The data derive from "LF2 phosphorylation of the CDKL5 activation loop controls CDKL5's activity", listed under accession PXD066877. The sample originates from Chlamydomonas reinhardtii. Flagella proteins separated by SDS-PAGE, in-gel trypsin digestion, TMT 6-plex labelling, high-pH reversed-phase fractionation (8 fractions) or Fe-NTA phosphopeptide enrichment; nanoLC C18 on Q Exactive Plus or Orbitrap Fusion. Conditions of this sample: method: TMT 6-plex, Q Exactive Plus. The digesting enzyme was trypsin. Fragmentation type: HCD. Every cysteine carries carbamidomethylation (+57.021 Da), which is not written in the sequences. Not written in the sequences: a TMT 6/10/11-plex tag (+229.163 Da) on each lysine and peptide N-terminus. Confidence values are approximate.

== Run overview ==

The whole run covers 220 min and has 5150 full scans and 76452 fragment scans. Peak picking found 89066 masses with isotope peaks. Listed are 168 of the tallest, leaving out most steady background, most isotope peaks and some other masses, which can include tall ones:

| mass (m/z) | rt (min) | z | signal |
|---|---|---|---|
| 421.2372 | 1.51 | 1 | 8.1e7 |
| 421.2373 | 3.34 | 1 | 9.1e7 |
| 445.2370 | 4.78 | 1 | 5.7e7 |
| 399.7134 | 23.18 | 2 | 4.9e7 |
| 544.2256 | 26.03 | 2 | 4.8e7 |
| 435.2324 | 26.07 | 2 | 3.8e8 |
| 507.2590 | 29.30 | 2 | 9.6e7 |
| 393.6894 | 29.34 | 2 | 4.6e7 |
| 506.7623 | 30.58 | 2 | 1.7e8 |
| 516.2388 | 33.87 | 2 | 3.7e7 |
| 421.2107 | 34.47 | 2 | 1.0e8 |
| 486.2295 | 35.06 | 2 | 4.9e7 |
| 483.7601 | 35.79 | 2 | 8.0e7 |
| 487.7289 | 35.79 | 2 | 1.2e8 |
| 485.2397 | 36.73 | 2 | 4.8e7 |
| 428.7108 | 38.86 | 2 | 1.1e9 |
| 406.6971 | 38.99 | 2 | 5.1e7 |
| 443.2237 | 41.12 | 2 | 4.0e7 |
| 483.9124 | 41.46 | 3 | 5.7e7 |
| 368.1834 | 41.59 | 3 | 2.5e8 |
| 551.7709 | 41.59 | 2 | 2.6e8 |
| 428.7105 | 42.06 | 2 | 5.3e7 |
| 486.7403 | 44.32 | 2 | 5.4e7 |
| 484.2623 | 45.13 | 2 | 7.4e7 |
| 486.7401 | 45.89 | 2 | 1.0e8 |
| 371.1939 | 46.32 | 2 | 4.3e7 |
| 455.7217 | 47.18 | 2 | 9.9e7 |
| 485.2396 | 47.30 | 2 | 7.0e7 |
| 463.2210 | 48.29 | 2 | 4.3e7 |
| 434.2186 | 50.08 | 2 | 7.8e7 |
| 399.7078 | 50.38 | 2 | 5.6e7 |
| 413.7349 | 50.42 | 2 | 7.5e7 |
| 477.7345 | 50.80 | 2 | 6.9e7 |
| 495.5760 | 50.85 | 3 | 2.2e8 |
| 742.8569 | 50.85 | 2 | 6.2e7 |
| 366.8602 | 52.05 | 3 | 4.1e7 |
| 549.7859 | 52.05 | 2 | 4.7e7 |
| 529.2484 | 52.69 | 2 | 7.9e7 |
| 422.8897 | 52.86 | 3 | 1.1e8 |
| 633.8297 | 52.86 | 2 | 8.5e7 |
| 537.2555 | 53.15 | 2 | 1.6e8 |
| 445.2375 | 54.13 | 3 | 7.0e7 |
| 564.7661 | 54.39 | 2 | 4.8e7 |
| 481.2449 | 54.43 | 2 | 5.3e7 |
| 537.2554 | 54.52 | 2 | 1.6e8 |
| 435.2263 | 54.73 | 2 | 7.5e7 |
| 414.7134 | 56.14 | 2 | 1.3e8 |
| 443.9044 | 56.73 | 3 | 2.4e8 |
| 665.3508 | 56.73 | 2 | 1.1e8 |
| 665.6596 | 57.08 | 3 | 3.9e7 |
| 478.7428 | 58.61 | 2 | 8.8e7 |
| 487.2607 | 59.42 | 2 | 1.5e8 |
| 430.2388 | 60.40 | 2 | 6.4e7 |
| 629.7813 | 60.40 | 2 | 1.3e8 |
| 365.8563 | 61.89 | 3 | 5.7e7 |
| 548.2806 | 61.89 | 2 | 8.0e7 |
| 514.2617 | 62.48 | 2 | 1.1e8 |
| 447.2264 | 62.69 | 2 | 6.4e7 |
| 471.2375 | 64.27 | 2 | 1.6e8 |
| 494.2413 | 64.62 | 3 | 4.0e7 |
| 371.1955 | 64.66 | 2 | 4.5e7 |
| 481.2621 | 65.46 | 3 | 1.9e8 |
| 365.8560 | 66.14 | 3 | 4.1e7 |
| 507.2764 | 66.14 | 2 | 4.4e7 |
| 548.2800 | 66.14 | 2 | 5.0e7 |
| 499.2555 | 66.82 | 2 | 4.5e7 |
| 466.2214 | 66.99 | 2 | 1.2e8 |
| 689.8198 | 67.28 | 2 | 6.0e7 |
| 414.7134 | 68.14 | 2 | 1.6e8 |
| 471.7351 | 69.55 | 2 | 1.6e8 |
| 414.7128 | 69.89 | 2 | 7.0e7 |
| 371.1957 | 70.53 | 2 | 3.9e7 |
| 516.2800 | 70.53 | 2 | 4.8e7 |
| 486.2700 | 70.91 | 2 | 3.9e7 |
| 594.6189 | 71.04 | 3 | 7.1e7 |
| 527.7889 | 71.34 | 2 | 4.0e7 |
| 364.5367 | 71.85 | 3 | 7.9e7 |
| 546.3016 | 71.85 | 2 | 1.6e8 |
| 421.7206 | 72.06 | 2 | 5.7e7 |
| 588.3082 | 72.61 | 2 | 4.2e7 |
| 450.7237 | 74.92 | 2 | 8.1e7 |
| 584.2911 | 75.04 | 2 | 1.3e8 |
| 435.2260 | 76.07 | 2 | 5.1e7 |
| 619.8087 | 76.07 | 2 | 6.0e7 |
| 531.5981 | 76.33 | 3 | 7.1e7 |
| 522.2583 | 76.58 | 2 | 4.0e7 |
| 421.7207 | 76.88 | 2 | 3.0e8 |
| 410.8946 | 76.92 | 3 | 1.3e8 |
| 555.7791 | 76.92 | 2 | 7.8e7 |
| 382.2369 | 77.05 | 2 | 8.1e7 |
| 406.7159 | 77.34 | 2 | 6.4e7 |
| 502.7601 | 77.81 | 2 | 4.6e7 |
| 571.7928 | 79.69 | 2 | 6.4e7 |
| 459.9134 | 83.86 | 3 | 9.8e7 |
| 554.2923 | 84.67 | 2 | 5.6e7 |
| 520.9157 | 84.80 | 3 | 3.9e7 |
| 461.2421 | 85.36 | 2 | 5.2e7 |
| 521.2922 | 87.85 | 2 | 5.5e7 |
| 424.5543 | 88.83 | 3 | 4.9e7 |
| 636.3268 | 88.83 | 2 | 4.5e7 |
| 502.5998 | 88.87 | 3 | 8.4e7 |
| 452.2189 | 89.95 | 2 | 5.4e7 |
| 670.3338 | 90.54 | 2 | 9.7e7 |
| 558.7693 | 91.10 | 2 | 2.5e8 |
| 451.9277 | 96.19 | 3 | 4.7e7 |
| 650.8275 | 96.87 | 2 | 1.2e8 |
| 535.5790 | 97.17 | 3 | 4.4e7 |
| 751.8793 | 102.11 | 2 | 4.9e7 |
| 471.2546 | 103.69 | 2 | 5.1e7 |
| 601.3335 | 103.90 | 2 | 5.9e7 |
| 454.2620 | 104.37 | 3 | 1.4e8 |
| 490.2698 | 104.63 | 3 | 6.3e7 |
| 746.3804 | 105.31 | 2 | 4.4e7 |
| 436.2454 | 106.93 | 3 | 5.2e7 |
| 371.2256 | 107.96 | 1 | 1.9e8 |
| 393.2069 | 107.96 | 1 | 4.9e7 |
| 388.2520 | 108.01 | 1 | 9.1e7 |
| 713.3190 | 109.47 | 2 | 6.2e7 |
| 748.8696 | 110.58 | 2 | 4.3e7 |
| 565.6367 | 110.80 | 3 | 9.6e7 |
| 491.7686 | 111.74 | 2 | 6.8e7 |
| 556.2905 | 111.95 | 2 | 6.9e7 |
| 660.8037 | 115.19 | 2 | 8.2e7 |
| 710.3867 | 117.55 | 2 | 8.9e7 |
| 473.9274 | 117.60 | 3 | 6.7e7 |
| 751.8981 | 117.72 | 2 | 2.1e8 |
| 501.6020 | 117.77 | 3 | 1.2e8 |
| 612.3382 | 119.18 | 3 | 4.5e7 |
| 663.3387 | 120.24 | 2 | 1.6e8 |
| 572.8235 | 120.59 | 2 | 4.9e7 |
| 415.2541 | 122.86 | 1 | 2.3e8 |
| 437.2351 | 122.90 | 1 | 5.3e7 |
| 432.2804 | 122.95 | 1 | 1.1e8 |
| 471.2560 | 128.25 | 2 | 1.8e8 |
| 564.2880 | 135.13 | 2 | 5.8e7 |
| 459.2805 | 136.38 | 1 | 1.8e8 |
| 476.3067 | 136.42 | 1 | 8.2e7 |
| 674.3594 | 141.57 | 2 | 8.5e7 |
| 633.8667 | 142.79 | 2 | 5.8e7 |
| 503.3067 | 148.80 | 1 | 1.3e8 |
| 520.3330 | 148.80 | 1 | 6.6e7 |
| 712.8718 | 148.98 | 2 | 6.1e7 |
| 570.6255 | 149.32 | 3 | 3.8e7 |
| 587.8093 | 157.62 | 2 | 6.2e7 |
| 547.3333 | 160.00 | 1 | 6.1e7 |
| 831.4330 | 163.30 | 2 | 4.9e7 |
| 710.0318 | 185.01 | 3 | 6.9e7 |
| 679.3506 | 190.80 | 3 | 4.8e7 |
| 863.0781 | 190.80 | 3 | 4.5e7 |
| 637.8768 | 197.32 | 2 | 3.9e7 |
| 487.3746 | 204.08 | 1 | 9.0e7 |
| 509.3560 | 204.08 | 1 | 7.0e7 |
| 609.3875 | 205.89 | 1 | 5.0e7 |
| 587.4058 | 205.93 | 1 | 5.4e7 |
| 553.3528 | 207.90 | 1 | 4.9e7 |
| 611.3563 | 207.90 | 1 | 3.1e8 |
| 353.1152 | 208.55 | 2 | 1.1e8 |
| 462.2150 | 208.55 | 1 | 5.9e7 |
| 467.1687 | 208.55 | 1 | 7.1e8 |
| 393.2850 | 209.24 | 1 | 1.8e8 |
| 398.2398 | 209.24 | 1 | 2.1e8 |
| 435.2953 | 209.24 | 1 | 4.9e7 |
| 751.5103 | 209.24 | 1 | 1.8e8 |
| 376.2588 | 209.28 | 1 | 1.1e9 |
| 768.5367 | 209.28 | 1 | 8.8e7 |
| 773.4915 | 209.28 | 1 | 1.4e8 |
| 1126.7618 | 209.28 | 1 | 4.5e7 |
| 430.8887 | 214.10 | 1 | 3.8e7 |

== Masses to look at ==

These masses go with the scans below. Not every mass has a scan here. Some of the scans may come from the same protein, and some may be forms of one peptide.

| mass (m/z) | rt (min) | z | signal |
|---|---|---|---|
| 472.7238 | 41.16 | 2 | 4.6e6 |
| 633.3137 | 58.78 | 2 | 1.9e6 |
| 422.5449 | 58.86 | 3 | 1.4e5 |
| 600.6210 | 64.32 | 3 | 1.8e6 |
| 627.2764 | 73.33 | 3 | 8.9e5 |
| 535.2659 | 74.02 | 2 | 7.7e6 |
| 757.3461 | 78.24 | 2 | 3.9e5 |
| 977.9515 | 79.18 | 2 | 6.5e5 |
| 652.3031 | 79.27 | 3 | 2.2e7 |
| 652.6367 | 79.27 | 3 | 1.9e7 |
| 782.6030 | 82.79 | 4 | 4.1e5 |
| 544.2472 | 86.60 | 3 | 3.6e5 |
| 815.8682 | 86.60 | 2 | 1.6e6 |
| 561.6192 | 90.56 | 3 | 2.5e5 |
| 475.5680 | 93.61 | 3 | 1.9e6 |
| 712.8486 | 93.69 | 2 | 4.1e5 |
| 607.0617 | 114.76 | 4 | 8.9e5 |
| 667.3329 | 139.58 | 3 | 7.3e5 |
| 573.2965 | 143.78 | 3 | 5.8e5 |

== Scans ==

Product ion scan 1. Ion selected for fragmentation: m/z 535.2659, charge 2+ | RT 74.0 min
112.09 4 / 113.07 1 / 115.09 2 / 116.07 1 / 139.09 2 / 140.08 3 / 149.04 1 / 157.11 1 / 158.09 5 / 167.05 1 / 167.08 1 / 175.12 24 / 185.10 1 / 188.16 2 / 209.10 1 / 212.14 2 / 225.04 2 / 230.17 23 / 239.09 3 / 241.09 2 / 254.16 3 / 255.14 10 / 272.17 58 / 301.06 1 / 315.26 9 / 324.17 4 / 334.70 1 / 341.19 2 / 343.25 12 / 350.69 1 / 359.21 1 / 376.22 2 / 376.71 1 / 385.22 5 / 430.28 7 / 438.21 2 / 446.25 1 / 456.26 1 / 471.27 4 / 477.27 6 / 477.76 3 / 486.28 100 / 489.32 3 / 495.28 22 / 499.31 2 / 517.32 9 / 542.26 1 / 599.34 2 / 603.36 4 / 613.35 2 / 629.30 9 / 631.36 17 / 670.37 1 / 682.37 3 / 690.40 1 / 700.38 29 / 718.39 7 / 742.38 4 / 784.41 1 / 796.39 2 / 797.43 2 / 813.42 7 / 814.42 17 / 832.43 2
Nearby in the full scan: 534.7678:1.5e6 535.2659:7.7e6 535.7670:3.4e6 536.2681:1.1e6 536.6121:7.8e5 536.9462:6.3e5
Possible identities: {"ISSNS[+79.9663]PR": "99%"}
Source protein: Variable flagella 3 (VFL3, Q68UI8)
Fragment annotation: Imm-R-NH3 at 112.09, y(1)-H2O at 157.11, y(1)-NH3 at 158.09, y(1) at 175.12, cleaved tag at 230.17, y(2)-H2O at 254.16, y(2)-NH3 at 255.14, y(2) at 272.17, a(1) at 315.26, y(3)-H3PO4 at 341.19, b(1) at 343.25, b(2) at 430.28, precursor-H3PO4^2+ at 486.28, a(3) at 489.32, b(3)-H2O at 499.31, b(3) at 517.32, y(5)-H3PO4 at 542.26, a(4) at 603.36, b(4)-H2O at 613.35, y(6)-H3PO4 at 629.30, b(4) at 631.36, b(5)-H3PO4 at 700.38, b(6)-H3PO4 at 797.43

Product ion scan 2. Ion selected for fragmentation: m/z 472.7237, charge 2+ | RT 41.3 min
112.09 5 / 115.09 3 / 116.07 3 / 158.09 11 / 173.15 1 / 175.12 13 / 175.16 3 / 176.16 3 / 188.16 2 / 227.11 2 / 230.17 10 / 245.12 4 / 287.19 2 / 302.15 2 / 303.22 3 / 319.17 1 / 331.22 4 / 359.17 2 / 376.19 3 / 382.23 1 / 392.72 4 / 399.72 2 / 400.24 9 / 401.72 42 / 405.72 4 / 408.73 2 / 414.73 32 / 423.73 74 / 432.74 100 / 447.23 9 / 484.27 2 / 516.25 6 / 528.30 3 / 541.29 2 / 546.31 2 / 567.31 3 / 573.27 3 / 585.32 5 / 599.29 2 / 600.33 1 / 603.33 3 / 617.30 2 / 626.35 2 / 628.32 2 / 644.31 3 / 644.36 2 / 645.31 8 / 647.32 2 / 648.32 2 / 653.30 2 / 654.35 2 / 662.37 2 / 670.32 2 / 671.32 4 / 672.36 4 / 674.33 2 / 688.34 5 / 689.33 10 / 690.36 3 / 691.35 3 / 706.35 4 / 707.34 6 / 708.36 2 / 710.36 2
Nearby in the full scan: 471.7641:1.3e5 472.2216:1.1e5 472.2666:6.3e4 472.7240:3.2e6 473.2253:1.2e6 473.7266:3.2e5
Possible identities: {"TS[+79.9663]AGGSR": "98%"}
Source protein: Variable flagella 3 (VFL3, Q68UI8)
Fragment annotation: Imm-R-NH3 at 112.09, y(1)-NH3 at 158.09, y(1) at 175.12, cleaved tag at 230.17, y(2)-NH3 at 245.12, y(3)-NH3 at 302.15, a(1) at 303.22, y(3) at 319.17, b(1) at 331.22, y(4)-NH3 at 359.17, y(4) at 376.19, b(2)-H3PO4 at 400.24, precursor-H3PO4^2+ at 423.73, y(5) at 447.23, y(6)-H3PO4 at 516.25, b(4)-H3PO4 at 528.30, b(5)-H3PO4 at 585.32, b(6)-H3PO4 at 672.36

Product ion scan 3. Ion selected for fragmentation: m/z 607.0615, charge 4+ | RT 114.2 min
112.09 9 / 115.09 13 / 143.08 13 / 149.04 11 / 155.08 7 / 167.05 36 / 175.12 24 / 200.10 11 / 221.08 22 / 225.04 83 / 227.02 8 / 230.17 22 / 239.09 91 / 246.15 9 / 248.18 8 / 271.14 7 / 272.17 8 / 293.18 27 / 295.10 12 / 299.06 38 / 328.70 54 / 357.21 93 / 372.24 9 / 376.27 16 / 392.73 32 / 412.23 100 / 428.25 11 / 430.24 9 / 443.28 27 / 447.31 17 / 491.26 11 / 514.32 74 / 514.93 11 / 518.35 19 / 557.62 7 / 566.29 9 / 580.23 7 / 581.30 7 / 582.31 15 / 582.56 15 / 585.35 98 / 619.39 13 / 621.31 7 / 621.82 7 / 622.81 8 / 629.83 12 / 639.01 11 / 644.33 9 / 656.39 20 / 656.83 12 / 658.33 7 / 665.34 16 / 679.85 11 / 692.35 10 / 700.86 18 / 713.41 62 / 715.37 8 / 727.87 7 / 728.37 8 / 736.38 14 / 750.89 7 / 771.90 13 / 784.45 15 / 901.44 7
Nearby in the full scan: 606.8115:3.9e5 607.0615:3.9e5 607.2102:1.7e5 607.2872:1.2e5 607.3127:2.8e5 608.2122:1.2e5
Possible identities: {"AAAAAAGAAAAAGAGRPHRDPS[+79.9663]AR via the M+1 peak": "99%"}
Source protein: Uncharacterized protein (CHLRE_26g757047v5, A0A2K3CN18)
Fragment annotation: Imm-R-NH3 at 112.09, y(1) at 175.12, internal-AAG at 200.10, cleaved tag at 230.17, y(2) at 246.15, internal-AAAG at 271.14, b(2) at 372.24, y(4)-H3PO4 at 412.23, b(3) at 443.28, b(4) at 514.32, precursor-H3PO4^4+ at 582.31, precursor-H3PO4^4+ isotope at 582.56, b(5) at 585.35, y(12)-H3PO4^2+ at 629.83, b(20)^3+ at 639.01, b(6) at 656.39, y(13)-H3PO4^2+ at 665.34, y(14)-H3PO4^2+ at 700.86, b(7) at 713.41, y(15)-H3PO4^2+ at 736.38, y(16)-H3PO4^2+ at 771.90, b(8) at 784.45

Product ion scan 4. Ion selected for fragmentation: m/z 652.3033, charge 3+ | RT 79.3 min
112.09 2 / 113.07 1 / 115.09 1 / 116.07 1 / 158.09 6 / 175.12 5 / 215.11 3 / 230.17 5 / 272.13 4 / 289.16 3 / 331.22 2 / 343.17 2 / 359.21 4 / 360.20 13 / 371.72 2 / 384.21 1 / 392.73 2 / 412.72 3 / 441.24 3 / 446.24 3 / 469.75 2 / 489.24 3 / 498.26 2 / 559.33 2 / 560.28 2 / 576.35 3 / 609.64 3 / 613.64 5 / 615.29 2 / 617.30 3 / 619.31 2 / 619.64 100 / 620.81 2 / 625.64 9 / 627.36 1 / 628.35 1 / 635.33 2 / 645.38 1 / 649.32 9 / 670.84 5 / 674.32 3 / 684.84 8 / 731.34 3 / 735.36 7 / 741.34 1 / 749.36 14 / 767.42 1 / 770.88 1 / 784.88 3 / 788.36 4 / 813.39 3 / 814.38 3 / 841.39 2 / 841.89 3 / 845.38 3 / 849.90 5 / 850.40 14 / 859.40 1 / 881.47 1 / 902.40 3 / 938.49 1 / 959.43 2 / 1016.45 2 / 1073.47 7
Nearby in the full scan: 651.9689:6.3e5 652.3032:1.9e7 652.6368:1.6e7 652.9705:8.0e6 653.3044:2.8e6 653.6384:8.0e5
Possible identities: {"ESLS[+79.9663]RGGGGGGGGGAEAGGR": "99%"}
Source protein: Uncharacterized protein (CHLRE_26g757047v5, A0A2K3CN18)
Fragment annotation: Imm-R-NH3 at 112.09, y(1)-NH3 at 158.09, y(1) at 175.12, y(2)-NH3 at 215.11, cleaved tag at 230.17, y(3)-NH3 at 272.13, y(3) at 289.16, a(1) at 331.22, y(4)-NH3 at 343.17, b(1) at 359.21, y(4) at 360.20, b(5)-H3PO4^2+ at 392.73, b(2) at 446.24, y(5) at 489.24, b(3) at 559.33, y(6) at 560.28, y(16)^2+ at 615.29, y(7) at 617.30, precursor-H3PO4^3+ at 619.64, b(13)-H3PO4^2+ at 620.81, b(4)-H3PO4 at 628.35, b(14)-H3PO4^2+ at 649.32, y(8) at 674.32, b(15)-H3PO4^2+ at 684.84, y(9) at 731.34, b(16)-H3PO4^2+ at 749.36, b(17)-H3PO4^2+ at 784.88, y(10) at 788.36, b(18)-H3PO4^2+ at 813.39, b(19)-H3PO4^2+ at 841.89, y(11) at 845.38, y(12) at 902.40, y(13) at 959.43, y(14) at 1016.45, y(15) at 1073.47

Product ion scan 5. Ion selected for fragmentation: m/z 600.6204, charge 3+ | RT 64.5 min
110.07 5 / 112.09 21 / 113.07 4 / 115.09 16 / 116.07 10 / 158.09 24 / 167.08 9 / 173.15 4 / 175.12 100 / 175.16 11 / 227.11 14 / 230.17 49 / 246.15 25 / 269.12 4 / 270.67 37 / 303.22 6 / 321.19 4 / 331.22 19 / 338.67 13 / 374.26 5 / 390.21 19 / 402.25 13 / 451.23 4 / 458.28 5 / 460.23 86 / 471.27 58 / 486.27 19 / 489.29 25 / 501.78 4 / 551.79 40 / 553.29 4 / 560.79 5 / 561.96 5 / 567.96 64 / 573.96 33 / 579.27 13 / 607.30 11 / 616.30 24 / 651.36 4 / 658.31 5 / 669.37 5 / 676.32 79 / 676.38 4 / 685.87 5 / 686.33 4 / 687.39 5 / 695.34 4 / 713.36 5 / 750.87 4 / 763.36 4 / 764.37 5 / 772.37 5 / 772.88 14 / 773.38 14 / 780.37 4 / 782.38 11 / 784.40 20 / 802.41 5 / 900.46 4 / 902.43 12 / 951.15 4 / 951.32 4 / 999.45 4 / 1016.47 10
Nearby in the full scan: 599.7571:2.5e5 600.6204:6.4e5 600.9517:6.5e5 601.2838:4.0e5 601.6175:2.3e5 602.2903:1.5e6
Possible identities: {"TAS[+79.9663]PTNSRPSSTER": "50%", "TASPT[+79.9663]NSRPSSTER": "35%", "TASPTNS[+79.9663]RPSSTER": "10%"}
The peaks do not settle the modification site.
Source protein: Variable flagella 3 (VFL3, Q68UI8)
Fragment annotation, taking the likeliest candidate: Imm-R-NH3 at 112.09, y(1)-NH3 at 158.09, y(1) at 175.12, cleaved tag at 230.17, a(1) at 303.22, b(1) at 331.22, y(6)^2+ at 338.67, a(2) at 374.26, b(2) at 402.25, y(8)-H2O^2+ at 451.23, y(8)^2+ at 460.23, b(3)-H3PO4 at 471.27, precursor-H3PO4^3+ at 567.96, y(5) at 579.27, y(11)-H2O^2+ at 607.30, y(11)^2+ at 616.30, y(6)-H2O at 658.31, b(5)-H3PO4 at 669.37, y(6) at 676.32, y(13)-H3PO4^2+ at 686.33, b(13)-H3PO4^2+ at 764.37, y(8)-NH3 at 902.43, y(9)-NH3 at 1016.47

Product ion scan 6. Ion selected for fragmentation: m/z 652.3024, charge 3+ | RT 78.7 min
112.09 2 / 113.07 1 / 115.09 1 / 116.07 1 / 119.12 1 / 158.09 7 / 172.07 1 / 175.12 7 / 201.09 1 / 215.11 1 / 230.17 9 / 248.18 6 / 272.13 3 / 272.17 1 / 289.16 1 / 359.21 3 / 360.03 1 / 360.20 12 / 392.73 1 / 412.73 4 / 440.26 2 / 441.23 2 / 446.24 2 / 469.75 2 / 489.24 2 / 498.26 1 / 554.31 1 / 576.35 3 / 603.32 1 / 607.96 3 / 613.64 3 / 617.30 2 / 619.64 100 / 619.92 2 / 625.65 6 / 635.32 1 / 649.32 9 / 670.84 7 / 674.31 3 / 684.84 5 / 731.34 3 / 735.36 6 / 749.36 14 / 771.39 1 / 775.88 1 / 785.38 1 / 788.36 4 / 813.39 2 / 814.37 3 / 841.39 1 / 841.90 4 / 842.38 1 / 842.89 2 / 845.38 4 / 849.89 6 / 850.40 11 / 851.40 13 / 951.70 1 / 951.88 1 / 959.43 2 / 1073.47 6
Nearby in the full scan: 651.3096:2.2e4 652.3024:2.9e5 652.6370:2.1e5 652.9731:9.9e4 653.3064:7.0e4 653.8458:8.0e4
The same precursor as scan 4. Recurring here: scan 4's y(5), y(7), y(8), y(9), y(10), y(11), y(13) and y(15).
Possible identities: {"ESLS[+79.9663]RGGGGGGGGGAEAGGR": "90%", "ES[+79.9663]LSRGGGGGGGGGAEAGGR": "5%"}
The peaks do not settle the modification site.
Source protein: Uncharacterized protein (CHLRE_26g757047v5, A0A2K3CN18)
Fragment annotation, taking the likeliest candidate: Imm-R-NH3 at 112.09, y(1)-NH3 at 158.09, internal-GGG at 172.07, y(1) at 175.12, internal-AE at 201.09, y(2)-NH3 at 215.11, cleaved tag at 230.17, y(3)-NH3 at 272.13, y(3) at 289.16, b(1) at 359.21, y(4) at 360.20, b(5)-H3PO4^2+ at 392.73, b(2) at 446.24, y(5) at 489.24, y(7) at 617.30, precursor-H3PO4^3+ at 619.64, b(14)-H3PO4^2+ at 649.32, y(8) at 674.31, b(15)-H3PO4^2+ at 684.84, y(9) at 731.34, b(16)-H3PO4^2+ at 749.36, y(10) at 788.36, b(18)-H3PO4^2+ at 813.39, b(19)-H3PO4^2+ at 841.90, y(11) at 845.38, y(13) at 959.43, y(15) at 1073.47

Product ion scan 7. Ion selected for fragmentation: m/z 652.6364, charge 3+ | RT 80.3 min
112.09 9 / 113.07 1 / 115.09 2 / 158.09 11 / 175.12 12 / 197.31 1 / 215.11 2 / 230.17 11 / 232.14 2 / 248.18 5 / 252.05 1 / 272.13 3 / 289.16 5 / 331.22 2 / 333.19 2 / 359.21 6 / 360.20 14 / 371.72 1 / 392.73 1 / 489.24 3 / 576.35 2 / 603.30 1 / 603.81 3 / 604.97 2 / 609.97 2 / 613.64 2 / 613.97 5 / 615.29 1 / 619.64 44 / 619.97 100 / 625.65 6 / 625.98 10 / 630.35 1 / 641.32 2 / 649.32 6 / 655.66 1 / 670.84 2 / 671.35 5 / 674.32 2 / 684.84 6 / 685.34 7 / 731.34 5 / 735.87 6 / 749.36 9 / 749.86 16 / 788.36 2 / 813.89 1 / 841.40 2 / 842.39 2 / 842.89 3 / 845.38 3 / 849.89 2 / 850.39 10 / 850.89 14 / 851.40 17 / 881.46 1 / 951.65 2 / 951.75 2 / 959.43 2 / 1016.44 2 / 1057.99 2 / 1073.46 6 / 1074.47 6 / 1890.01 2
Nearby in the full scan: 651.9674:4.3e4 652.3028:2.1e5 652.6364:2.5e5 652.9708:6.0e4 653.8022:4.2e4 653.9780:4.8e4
Possible identities: {"ES[+79.9663]LSRGGGGGGGGGAEAGGR via the M+1 peak": "55%", "ESLS[+79.9663]RGGGGGGGGGAEAGGR via the M+1 peak": "40%"}
The peaks do not settle the modification site.
Source protein: Uncharacterized protein (CHLRE_26g757047v5, A0A2K3CN18)
Fragment annotation, taking the likeliest candidate: Imm-R-NH3 at 112.09, y(1)-NH3 at 158.09, y(1) at 175.12, y(2)-NH3 at 215.11, cleaved tag at 230.17, y(2) at 232.14, y(3)-NH3 at 272.13, y(3) at 289.16, a(1) at 331.22, b(1) at 359.21, y(4) at 360.20, b(5)-H3PO4^2+ at 392.73, y(5) at 489.24, y(16)^2+ at 615.29, precursor-H3PO4^3+ at 619.64, precursor-H3PO4^3+ isotope at 619.97, b(14)-H3PO4^2+ at 649.32, y(8) at 674.32, b(15)-H3PO4^2+ at 684.84, b(15)-H3PO4^2+ isotope at 685.34, y(9) at 731.34, b(16)-H3PO4^2+ at 749.36, y(19)-H3PO4^2+ at 749.86, y(10) at 788.36, y(11) at 845.38, y(13) at 959.43, y(14) at 1016.44, y(15) at 1073.46, y(15) isotope at 1074.47

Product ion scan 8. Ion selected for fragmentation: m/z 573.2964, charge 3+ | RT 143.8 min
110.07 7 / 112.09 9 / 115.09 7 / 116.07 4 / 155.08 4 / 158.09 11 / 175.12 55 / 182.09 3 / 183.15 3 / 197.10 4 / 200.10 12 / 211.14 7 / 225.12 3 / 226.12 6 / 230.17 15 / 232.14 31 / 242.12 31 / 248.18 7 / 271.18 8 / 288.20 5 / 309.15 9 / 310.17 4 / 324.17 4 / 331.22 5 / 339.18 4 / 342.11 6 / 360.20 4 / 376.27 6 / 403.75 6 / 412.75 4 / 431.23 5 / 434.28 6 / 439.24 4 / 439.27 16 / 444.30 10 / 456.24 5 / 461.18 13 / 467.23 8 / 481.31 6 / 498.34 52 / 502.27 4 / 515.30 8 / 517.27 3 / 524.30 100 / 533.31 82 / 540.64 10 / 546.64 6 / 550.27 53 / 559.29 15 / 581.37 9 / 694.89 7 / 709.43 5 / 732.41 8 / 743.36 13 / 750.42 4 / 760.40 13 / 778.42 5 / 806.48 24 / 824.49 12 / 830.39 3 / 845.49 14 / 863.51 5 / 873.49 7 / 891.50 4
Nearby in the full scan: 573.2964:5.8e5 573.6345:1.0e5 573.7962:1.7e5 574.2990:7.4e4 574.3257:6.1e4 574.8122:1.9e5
Possible identities: not identified

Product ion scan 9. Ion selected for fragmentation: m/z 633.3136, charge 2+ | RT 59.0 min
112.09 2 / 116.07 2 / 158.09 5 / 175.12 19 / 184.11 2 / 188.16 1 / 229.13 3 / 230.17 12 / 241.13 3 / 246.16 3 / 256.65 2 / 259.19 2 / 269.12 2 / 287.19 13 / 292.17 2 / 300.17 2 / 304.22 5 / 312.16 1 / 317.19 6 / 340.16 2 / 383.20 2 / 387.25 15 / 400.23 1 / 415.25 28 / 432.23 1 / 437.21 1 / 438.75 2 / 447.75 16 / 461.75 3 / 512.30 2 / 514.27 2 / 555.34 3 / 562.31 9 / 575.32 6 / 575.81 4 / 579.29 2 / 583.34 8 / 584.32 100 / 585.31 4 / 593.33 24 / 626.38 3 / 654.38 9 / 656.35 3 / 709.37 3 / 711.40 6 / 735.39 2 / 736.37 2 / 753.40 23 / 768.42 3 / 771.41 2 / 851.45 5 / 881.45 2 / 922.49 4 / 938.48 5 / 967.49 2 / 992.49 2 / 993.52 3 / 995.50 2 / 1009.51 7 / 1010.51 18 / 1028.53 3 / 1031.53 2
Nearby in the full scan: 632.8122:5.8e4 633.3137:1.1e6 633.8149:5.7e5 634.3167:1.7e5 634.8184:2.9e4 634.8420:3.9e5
Possible identities: {"GQPAAGGT[+79.9663]AAR": "99%"}
Source protein: Uncharacterized protein (CHLRE_26g757047v5, A0A2K3CN18)
Fragment annotation: Imm-R-NH3 at 112.09, y(1)-NH3 at 158.09, y(1) at 175.12, y(2)-NH3 at 229.13, cleaved tag at 230.17, y(2) at 246.16, a(1) at 259.19, b(1) at 287.19, y(3)-NH3 at 300.17, y(3) at 317.19, a(2) at 387.25, y(4)-H3PO4 at 400.23, b(2) at 415.25, b(3) at 512.30, y(6)-H3PO4 at 514.27, a(4) at 555.34, b(4) at 583.34, precursor-H3PO4^2+ at 584.32, y(7)-H3PO4 at 585.31, a(5) at 626.38, b(5) at 654.38, y(8)-H3PO4 at 656.35, b(6) at 711.40, y(9)-H3PO4 at 753.40, b(7) at 768.42, b(8)-H3PO4 at 851.45, y(10)-H3PO4 at 881.45, b(9)-H3PO4 at 922.49, b(10)-H3PO4 at 993.52

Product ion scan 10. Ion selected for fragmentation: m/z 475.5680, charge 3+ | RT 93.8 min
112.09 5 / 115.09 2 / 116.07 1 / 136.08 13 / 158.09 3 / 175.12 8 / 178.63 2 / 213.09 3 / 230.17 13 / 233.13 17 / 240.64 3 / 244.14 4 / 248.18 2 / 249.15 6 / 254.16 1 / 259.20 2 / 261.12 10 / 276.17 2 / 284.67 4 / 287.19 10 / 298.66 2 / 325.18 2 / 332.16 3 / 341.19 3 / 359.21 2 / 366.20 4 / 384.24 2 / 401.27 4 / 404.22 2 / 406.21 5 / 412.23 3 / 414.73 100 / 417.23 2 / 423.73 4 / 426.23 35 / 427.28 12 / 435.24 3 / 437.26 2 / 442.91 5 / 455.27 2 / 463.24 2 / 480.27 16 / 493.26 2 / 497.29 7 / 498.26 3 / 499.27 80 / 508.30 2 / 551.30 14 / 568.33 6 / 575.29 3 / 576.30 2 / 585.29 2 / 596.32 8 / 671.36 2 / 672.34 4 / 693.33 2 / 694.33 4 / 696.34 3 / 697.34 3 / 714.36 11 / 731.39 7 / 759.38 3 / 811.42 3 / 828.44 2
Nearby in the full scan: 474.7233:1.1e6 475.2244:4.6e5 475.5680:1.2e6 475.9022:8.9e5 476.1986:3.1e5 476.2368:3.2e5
Possible identities: {"GPDPYAPRS[+79.9663]R": "99%"}
Source protein: Variable flagella 3 (VFL3, Q68UI8)
Fragment annotation: Imm-R-NH3 at 112.09, Imm-Y at 136.08, y(1)-NH3 at 158.09, y(1) at 175.12, internal-PD at 213.09, cleaved tag at 230.17, internal-PY-CO at 233.13, y(2)-H3PO4 at 244.14, y(4)-H3PO4^2+ at 249.15, internal-PR at 254.16, a(1) at 259.20, internal-PY at 261.12, y(5)-H3PO4^2+ at 284.67, b(1) at 287.19, internal-PYA at 332.16, y(6)-H3PO4^2+ at 366.20, b(2) at 384.24, y(7)-H3PO4^2+ at 414.73, precursor-H3PO4^3+ at 442.91, y(4)-H3PO4 at 497.29, b(3) at 499.27, y(5)-H3PO4 at 568.33, b(4) at 596.32, y(6)-H3PO4 at 731.39, b(5) at 759.38, y(7)-H3PO4 at 828.44

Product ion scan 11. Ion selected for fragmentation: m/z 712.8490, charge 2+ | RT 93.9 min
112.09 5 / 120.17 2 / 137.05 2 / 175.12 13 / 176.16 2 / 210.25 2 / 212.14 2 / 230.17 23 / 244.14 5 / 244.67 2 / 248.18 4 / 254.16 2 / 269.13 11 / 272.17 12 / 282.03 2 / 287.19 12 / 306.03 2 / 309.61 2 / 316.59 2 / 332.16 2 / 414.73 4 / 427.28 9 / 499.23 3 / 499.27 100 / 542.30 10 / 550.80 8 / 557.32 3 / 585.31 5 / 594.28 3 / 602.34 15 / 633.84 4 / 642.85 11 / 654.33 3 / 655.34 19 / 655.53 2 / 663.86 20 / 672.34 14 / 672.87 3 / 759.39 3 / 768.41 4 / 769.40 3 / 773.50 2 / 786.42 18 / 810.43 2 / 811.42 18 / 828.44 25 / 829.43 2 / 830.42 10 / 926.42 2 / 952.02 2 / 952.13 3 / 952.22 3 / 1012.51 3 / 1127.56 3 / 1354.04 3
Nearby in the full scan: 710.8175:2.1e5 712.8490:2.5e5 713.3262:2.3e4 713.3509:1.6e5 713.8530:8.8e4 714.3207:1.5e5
Same neutral mass as scan 10, in a different charge state and at about the same time. Shared peaks include that scan's b(1), b(3), b(5) and y(1).
Possible identities: {"GPDPYAPRS[+79.9663]R": "99%"}
Source protein: Variable flagella 3 (VFL3, Q68UI8)
Fragment annotation: Imm-R-NH3 at 112.09, y(1) at 175.12, cleaved tag at 230.17, y(2)-H3PO4 at 244.14, internal-PR at 254.16, b(1) at 287.19, internal-PYA at 332.16, y(7)-H3PO4^2+ at 414.73, b(3) at 499.27, internal-PYAPR at 585.31, precursor-H3PO4^2+ at 663.86, b(5) at 759.39, y(7)-H3PO4 at 828.44, b(6) at 830.42, y(7) at 926.42

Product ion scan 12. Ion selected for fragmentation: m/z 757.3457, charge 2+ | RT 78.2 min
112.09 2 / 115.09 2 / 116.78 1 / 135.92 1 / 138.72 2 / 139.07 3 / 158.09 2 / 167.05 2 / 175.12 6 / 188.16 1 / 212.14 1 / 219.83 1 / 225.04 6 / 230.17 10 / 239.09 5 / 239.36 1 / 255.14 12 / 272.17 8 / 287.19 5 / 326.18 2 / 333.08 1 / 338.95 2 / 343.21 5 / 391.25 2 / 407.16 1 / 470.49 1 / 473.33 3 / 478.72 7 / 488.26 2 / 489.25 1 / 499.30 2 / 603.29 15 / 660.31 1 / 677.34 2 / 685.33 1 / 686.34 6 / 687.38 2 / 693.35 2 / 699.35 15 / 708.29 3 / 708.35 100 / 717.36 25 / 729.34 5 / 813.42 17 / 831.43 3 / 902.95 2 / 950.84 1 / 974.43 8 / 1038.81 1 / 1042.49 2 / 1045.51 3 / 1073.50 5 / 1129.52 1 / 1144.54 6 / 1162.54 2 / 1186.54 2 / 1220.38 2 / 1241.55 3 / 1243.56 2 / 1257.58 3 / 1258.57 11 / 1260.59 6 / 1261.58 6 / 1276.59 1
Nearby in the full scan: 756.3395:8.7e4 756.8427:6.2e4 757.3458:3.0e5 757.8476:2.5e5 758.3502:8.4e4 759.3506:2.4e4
Possible identities: {"GSNDGS[+79.9663]TSGVAPR": "95%"}
Source protein: Variable flagella 3 (VFL3, Q68UI8)
Fragment annotation: Imm-R-NH3 at 112.09, y(1)-NH3 at 158.09, y(1) at 175.12, cleaved tag at 230.17, y(2)-NH3 at 255.14, y(2) at 272.17, b(1) at 287.19, y(3)-NH3 at 326.18, y(3) at 343.21, b(3) at 488.26, y(5) at 499.30, b(4) at 603.29, b(5) at 660.31, y(7) at 687.38, precursor-H3PO4^2+ at 708.35, b(6)-H3PO4 at 729.34, y(9)-H3PO4 at 813.42, b(9)-H3PO4 at 974.43, y(11)-H3PO4 at 1042.49, b(10)-H3PO4 at 1073.50, y(12)-H3PO4 at 1129.52, b(11)-H3PO4 at 1144.54

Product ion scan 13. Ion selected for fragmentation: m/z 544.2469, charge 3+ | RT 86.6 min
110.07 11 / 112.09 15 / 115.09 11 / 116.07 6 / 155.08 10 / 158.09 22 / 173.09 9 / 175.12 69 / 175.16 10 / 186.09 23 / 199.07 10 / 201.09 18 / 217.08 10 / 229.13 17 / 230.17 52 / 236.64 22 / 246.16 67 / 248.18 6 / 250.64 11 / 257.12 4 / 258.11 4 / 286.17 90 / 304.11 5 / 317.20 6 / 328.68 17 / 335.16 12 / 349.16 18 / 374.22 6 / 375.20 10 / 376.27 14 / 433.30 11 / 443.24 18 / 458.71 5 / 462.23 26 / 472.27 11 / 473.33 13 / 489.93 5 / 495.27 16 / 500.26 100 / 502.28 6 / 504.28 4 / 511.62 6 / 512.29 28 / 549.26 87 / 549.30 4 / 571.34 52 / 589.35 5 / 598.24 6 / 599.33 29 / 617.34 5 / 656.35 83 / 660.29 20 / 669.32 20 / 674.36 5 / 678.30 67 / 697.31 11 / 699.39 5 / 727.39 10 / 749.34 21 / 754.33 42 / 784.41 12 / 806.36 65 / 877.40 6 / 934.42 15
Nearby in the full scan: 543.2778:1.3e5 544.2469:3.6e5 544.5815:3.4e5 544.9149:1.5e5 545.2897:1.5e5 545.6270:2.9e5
Possible identities: {"SGS[+79.9663]GVGAGAESSEAR": "99%"}
Source protein: Variable flagella 3 (VFL3, Q68UI8)
Fragment annotation: Imm-R-NH3 at 112.09, y(1)-NH3 at 158.09, internal-AE-CO at 173.09, y(1) at 175.12, internal-GAG at 186.09, internal-ES-H2O at 199.07, internal-AE at 201.09, internal-ES at 217.08, y(2)-NH3 at 229.13, cleaved tag at 230.17, y(2) at 246.16, internal-GAGA at 257.12, internal-GAE at 258.11, internal-ESS at 304.11, b(1) at 317.20, b(2) at 374.22, y(3) at 375.20, b(3)-H3PO4 at 443.24, y(10)-H2O^2+ at 458.71, y(4) at 462.23, b(4)-H3PO4 at 500.26, y(5) at 549.26, b(4) at 598.24, b(5)-H3PO4 at 599.33, b(6)-H3PO4 at 656.35, y(6)-H2O at 660.29, a(5) at 669.32, y(6) at 678.30, b(5) at 697.31, b(7)-H3PO4 at 727.39, y(7) at 749.34, b(6) at 754.33, b(8)-H3PO4 at 784.41, y(8) at 806.36, y(9) at 877.40, y(10) at 934.42

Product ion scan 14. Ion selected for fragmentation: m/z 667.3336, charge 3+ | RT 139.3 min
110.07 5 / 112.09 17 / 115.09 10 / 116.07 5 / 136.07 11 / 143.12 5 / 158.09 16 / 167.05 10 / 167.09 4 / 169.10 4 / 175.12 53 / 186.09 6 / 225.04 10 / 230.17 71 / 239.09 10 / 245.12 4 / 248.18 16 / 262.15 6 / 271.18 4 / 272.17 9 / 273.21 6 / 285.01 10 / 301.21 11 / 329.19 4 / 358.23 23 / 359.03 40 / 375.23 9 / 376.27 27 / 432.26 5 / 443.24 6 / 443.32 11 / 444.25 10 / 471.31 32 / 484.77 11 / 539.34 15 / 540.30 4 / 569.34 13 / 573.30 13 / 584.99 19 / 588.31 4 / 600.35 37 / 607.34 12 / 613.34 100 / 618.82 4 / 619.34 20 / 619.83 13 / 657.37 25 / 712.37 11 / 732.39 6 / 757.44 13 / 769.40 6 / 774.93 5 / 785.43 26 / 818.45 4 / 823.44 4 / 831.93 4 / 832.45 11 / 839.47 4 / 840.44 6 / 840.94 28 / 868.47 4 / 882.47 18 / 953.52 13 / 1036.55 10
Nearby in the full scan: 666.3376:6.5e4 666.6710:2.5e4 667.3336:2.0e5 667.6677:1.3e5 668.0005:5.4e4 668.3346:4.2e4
Possible identities: {"AGLEGQM[+15.9949]AGLRES[+79.9663]LSR": "99%"}
Source protein: Uncharacterized protein (CHLRE_26g757047v5, A0A2K3CN18)
Fragment annotation: Imm-R-NH3 at 112.09, y(1)-NH3 at 158.09, y(1) at 175.12, cleaved tag at 230.17, y(2)-NH3 at 245.12, y(2) at 262.15, a(1) at 273.21, b(1) at 301.21, b(2) at 358.23, y(3) at 375.23, a(3) at 443.32, y(4)-H3PO4 at 444.25, b(3) at 471.31, y(5)-H3PO4 at 573.30, b(4) at 600.35, b(5) at 657.37, a(6) at 757.44, b(6) at 785.43, b(7)-CH4SO at 868.47

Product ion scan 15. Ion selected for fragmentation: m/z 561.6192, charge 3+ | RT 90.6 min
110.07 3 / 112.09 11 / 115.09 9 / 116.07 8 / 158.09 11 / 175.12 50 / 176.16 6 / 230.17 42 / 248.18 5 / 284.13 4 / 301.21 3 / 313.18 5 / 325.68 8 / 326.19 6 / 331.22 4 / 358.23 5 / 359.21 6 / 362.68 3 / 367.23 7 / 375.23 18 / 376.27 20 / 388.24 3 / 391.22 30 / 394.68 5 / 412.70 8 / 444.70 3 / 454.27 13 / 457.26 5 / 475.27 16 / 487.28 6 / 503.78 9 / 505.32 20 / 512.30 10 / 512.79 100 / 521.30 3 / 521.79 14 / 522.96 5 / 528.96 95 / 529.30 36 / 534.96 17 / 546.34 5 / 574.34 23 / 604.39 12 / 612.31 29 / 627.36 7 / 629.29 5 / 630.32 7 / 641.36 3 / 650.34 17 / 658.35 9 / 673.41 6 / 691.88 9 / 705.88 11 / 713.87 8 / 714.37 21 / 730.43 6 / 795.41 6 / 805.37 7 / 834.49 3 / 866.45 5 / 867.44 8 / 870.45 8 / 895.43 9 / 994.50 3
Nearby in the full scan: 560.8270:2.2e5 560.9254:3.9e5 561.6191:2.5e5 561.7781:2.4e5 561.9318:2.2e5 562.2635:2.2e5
Possible identities: {"ASSVVGSRPAS[+79.9663]AER": "85%", "ASSVVGS[+79.9663]RPASAER": "15%"}
The peaks do not settle the modification site.
Source protein: Variable flagella 3 (VFL3, Q68UI8)
Fragment annotation, taking the likeliest candidate: Imm-R-NH3 at 112.09, y(1)-NH3 at 158.09, y(1) at 175.12, cleaved tag at 230.17, b(1) at 301.21, b(2) at 388.24, b(3)-H2O at 457.26, b(3) at 475.27, b(8)^2+ at 487.28, precursor-H3PO4^3+ at 528.96, a(4) at 546.34, b(4) at 574.34, y(6)-H3PO4 at 612.31, b(12)-H3PO4^2+ at 641.36, b(5) at 673.41, b(13)-H3PO4^2+ at 705.88, b(6) at 730.43

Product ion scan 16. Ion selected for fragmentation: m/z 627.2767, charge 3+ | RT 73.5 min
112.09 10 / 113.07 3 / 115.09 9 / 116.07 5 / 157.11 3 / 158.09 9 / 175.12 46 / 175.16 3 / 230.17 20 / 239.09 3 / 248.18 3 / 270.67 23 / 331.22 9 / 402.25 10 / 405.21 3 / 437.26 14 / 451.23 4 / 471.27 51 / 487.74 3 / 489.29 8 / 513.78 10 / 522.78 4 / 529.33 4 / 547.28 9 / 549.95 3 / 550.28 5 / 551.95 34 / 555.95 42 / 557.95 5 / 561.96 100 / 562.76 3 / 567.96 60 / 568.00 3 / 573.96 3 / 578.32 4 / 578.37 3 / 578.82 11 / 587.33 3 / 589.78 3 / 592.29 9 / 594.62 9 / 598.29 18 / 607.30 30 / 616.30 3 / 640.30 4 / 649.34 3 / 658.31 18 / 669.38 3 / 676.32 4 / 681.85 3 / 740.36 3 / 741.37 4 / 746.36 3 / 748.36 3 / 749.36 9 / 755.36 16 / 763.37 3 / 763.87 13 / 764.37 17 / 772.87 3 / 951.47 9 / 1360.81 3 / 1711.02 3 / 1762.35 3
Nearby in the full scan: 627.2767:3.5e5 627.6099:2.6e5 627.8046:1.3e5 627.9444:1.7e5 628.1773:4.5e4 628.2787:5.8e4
Possible identities: {"TAS[+79.9663]PTNSRPSS[+79.9663]TER": "50%", "TAS[+79.9663]PTNSRPS[+79.9663]STER": "30%", "TAS[+79.9663]PTNS[+79.9663]RPSSTER": "5%"}
The peaks do not settle the modification site.
Source protein: Variable flagella 3 (VFL3, Q68UI8)
Fragment annotation, taking the likeliest candidate: Imm-R-NH3 at 112.09, y(1)-H2O at 157.11, y(1)-NH3 at 158.09, y(1) at 175.12, cleaved tag at 230.17, b(1) at 331.22, b(2) at 402.25, y(3) at 405.21, y(8)-H3PO4^2+ at 451.23, b(3)-H3PO4 at 471.27, b(8)-H3PO4^2+ at 513.78, b(8)^2+ at 562.76, precursor-H3PO4^3+ at 594.62, y(11)-H3PO4^2+ at 607.30, y(6)-H3PO4 at 658.31, b(5)-H3PO4 at 669.38

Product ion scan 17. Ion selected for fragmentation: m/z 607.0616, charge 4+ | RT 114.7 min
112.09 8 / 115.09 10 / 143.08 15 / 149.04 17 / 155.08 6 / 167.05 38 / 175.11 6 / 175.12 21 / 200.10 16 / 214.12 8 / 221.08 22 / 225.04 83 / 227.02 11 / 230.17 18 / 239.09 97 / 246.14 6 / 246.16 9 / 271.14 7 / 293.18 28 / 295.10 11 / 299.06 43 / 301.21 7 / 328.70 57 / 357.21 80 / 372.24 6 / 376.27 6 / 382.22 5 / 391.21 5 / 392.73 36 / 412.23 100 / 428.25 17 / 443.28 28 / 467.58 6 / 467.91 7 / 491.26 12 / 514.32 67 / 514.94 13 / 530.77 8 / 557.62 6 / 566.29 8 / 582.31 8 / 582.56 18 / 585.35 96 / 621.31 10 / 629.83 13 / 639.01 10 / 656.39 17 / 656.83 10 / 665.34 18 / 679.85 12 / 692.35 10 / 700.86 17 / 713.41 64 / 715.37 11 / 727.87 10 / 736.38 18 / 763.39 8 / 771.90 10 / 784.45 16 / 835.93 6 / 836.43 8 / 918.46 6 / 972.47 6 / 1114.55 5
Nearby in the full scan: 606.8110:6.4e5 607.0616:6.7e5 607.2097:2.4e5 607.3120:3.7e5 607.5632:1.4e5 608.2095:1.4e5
Possible identities: {"AAAAAAGAAAAAGAGRPHRDPS[+79.9663]AR via the M+1 peak": "99%"}
Source protein: Uncharacterized protein (CHLRE_26g757047v5, A0A2K3CN18)
Fragment annotation: Imm-R-NH3 at 112.09, y(1) at 175.12, internal-AAG at 200.10, internal-AAA at 214.12, cleaved tag at 230.17, y(2) at 246.16, internal-AAAG at 271.14, b(1) at 301.21, b(2) at 372.24, internal-AGRP at 382.22, y(4)-H3PO4 at 412.23, b(3) at 443.28, b(4) at 514.32, precursor-H3PO4^4+ at 582.31, precursor-H3PO4^4+ isotope at 582.56, b(5) at 585.35, y(12)-H3PO4^2+ at 629.83, b(20)^3+ at 639.01, b(6) at 656.39, y(13)-H3PO4^2+ at 665.34, y(14)-H3PO4^2+ at 700.86, b(7) at 713.41, y(15)-H3PO4^2+ at 736.38, y(16)-H3PO4^2+ at 771.90, b(8) at 784.45, y(18)-H3PO4^2+ at 835.93, y(18)-H3PO4^2+ isotope at 836.43

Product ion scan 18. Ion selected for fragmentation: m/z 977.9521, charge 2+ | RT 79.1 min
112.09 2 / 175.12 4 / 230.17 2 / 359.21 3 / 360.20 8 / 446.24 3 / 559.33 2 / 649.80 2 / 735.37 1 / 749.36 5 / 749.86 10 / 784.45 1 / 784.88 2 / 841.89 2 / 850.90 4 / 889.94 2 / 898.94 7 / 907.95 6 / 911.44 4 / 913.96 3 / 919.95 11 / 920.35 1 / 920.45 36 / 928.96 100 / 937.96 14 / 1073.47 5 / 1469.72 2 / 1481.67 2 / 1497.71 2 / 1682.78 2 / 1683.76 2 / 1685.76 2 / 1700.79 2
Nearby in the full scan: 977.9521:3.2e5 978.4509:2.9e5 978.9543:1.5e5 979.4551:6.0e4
Same neutral mass as scan 4, at another charge and at about the same time. Recurring here: scan 4's b(1), b(2), b(3), y(1), y(4) and y(15).
Possible identities: {"ESLS[+79.9663]RGGGGGGGGGAEAGGR": "90%"}
Source protein: Uncharacterized protein (CHLRE_26g757047v5, A0A2K3CN18)
Fragment annotation: Imm-R-NH3 at 112.09, y(1) at 175.12, cleaved tag at 230.17, b(1) at 359.21, y(4) at 360.20, b(2) at 446.24, b(3) at 559.33, y(17)-H3PO4^2+ at 649.80, b(16)-H3PO4^2+ at 749.36, y(19)-H3PO4^2+ at 749.86, b(5)-H3PO4 at 784.45, b(17)-H3PO4^2+ at 784.88, precursor-H3PO4^2+ at 928.96, y(15) at 1073.47, b(16)-H3PO4 at 1497.71

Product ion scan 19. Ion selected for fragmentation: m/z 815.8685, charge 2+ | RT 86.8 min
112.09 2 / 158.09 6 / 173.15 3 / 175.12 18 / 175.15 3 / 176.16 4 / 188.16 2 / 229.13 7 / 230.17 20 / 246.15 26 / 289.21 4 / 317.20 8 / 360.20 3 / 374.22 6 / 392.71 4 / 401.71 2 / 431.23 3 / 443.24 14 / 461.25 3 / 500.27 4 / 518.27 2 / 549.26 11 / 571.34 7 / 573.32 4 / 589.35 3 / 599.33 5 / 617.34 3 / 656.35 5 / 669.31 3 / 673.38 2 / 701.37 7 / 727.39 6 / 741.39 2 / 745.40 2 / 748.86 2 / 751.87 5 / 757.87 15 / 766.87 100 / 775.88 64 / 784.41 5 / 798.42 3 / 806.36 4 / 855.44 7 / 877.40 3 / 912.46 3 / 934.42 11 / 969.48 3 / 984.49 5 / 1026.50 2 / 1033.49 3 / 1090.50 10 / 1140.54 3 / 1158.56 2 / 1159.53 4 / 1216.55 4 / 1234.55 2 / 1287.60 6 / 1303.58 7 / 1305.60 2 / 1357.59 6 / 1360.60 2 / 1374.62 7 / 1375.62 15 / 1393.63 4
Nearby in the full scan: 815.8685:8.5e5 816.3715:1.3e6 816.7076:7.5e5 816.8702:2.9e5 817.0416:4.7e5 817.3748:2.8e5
Same neutral mass as scan 13, at another charge and at about the same time. The peaks in common include scan 13's b(1), b(2), y(1), y(2), y(5), y(8), y(9) and y(10).
Possible identities: {"SGS[+79.9663]GVGAGAESSEAR": "99%"}
Source protein: Variable flagella 3 (VFL3, Q68UI8)
Fragment annotation: Imm-R-NH3 at 112.09, y(1)-NH3 at 158.09, y(1) at 175.12, y(2)-NH3 at 229.13, cleaved tag at 230.17, y(2) at 246.15, a(1) at 289.21, b(1) at 317.20, b(2) at 374.22, b(3)-H3PO4 at 443.24, b(4)-H3PO4 at 500.27, y(5) at 549.26, b(5)-H3PO4 at 599.33, b(6)-H3PO4 at 656.35, b(7)-H3PO4 at 727.39, precursor-H3PO4^2+ at 766.87, b(8)-H3PO4 at 784.41, y(8) at 806.36, b(9)-H3PO4 at 855.44, y(9) at 877.40, y(10) at 934.42, b(10)-H3PO4 at 984.49, y(11) at 1033.49, y(12) at 1090.50, b(12)-H3PO4 at 1158.56, y(13)-H3PO4 at 1159.53, y(14)-H3PO4 at 1216.55, b(13)-H3PO4 at 1287.60

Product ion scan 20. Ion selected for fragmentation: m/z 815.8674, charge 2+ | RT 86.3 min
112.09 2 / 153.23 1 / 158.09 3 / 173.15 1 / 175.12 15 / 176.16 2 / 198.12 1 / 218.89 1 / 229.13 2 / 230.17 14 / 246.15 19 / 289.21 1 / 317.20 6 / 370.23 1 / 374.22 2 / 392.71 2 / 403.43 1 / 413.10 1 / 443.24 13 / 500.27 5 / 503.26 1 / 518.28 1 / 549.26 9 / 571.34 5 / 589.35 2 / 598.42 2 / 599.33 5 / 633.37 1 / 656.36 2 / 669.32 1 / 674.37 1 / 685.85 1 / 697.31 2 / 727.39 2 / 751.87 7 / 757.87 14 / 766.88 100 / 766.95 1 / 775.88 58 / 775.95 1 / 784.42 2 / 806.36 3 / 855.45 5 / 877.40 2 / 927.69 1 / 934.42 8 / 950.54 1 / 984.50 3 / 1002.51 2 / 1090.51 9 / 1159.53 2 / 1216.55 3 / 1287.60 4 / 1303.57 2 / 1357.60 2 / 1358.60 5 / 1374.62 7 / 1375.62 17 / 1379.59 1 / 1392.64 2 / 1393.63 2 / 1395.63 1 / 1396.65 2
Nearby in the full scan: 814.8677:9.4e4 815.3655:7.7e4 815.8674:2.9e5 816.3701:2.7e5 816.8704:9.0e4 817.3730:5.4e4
Same neutral mass as scan 13, at another charge and at about the same time. Shared peaks include scan 13's b(2), b(5), y(1), y(2), y(5), y(8), y(9) and y(10).
Possible identities: {"SGS[+79.9663]GVGAGAESSEAR": "99%"}
Source protein: Variable flagella 3 (VFL3, Q68UI8)
Fragment annotation: Imm-R-NH3 at 112.09, y(1)-NH3 at 158.09, y(1) at 175.12, y(2)-NH3 at 229.13, cleaved tag at 230.17, y(2) at 246.15, a(1) at 289.21, b(1) at 317.20, b(2) at 374.22, b(3)-H3PO4 at 443.24, b(4)-H3PO4 at 500.27, y(5) at 549.26, b(5)-H3PO4 at 599.33, b(6)-H3PO4 at 656.36, a(5) at 669.32, b(5) at 697.31, b(7)-H3PO4 at 727.39, precursor-H3PO4^2+ at 766.88, b(8)-H3PO4 at 784.42, y(8) at 806.36, b(9)-H3PO4 at 855.45, y(9) at 877.40, y(10) at 934.42, b(10)-H3PO4 at 984.50, y(12) at 1090.51, y(13)-H3PO4 at 1159.53, y(14)-H3PO4 at 1216.55, b(13)-H3PO4 at 1287.60

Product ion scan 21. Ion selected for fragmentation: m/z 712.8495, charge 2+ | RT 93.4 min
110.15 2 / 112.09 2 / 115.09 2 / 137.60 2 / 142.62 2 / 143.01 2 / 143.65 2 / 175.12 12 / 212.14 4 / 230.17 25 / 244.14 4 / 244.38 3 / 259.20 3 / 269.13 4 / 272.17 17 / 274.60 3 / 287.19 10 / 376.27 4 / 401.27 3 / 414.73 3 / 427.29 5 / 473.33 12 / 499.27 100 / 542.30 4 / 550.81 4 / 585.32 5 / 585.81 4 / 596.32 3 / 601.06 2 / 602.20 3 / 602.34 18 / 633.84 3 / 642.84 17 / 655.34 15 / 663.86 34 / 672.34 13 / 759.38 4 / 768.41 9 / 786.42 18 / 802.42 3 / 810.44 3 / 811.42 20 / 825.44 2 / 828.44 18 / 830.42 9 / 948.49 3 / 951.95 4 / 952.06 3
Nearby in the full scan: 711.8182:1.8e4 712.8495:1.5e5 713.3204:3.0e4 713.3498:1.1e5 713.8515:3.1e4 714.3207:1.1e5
The same precursor as scan 11. Shared peaks include that scan's b(1), b(3), b(5), b(6) and y(1).
Possible identities: {"GPDPYAPRS[+79.9663]R": "99%"}
Source protein: Variable flagella 3 (VFL3, Q68UI8)
Fragment annotation: Imm-R-NH3 at 112.09, y(1) at 175.12, cleaved tag at 230.17, y(2)-H3PO4 at 244.14, a(1) at 259.20, b(1) at 287.19, y(7)-H3PO4^2+ at 414.73, b(3) at 499.27, internal-PYAPR at 585.32, b(4) at 596.32, precursor-H3PO4^2+ at 663.86, b(5) at 759.38, a(6) at 802.42, y(7)-H3PO4 at 828.44, b(6) at 830.42

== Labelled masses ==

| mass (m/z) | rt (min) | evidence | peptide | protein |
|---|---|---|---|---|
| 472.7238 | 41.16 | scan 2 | TS[+79.9663]AGGSR | VFL3 |
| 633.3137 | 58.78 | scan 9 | GQPAAGGT[+79.9663]AAR | Uncharacterized protein (A0A2K3CN18) |
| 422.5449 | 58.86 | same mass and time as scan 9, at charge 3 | GQPAAGGT[+79.9663]AAR | Uncharacterized protein (A0A2K3CN18) |
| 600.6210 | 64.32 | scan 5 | TAS[+79.9663]PTNSRPSSTER (site uncertain) | VFL3 |
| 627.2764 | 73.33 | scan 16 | TAS[+79.9663]PTNSRPSS[+79.9663]TER (site uncertain) | VFL3 |
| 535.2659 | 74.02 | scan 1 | ISSNS[+79.9663]PR | VFL3 |
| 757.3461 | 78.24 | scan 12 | GSNDGS[+79.9663]TSGVAPR | VFL3 |
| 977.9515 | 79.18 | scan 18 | ESLS[+79.9663]RGGGGGGGGGAEAGGR | Uncharacterized protein (A0A2K3CN18) |
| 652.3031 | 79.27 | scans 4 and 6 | ESLS[+79.9663]RGGGGGGGGGAEAGGR | Uncharacterized protein (A0A2K3CN18) |
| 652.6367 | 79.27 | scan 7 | ES[+79.9663]LSRGGGGGGGGGAEAGGR via the M+1 peak (site uncertain) | Uncharacterized protein (A0A2K3CN18) |
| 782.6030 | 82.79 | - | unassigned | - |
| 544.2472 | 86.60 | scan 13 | SGS[+79.9663]GVGAGAESSEAR | VFL3 |
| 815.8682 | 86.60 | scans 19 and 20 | SGS[+79.9663]GVGAGAESSEAR | VFL3 |
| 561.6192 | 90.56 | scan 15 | ASSVVGSRPAS[+79.9663]AER (site uncertain) | VFL3 |
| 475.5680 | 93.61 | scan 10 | GPDPYAPRS[+79.9663]R | VFL3 |
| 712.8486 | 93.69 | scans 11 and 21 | GPDPYAPRS[+79.9663]R | VFL3 |
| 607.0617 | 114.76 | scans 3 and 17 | AAAAAAGAAAAAGAGRPHRDPS[+79.9663]AR via the M+1 peak | Uncharacterized protein (A0A2K3CN18) |
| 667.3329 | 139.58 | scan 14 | AGLEGQM[+15.9949]AGLRES[+79.9663]LSR | Uncharacterized protein (A0A2K3CN18) |
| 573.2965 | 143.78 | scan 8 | unassigned | - |

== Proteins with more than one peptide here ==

- Scans 1, 2, 5, 10, 11, 12, 13, 15, 16, 19, 20 and 21: 7 peptides of Variable flagella 3 (VFL3, Q68UI8). These scans cover residues 196-210, 303-315, 402-415, 421-434, 446-452, 462-471 and 513-519 of its 603 residues.
- Scans 3, 4, 6, 7, 9, 14, 17 and 18: 4 peptides of Uncharacterized protein (CHLRE_26g757047v5, A0A2K3CN18). These scans cover residues 48-82 and 104-134 of its 134 residues.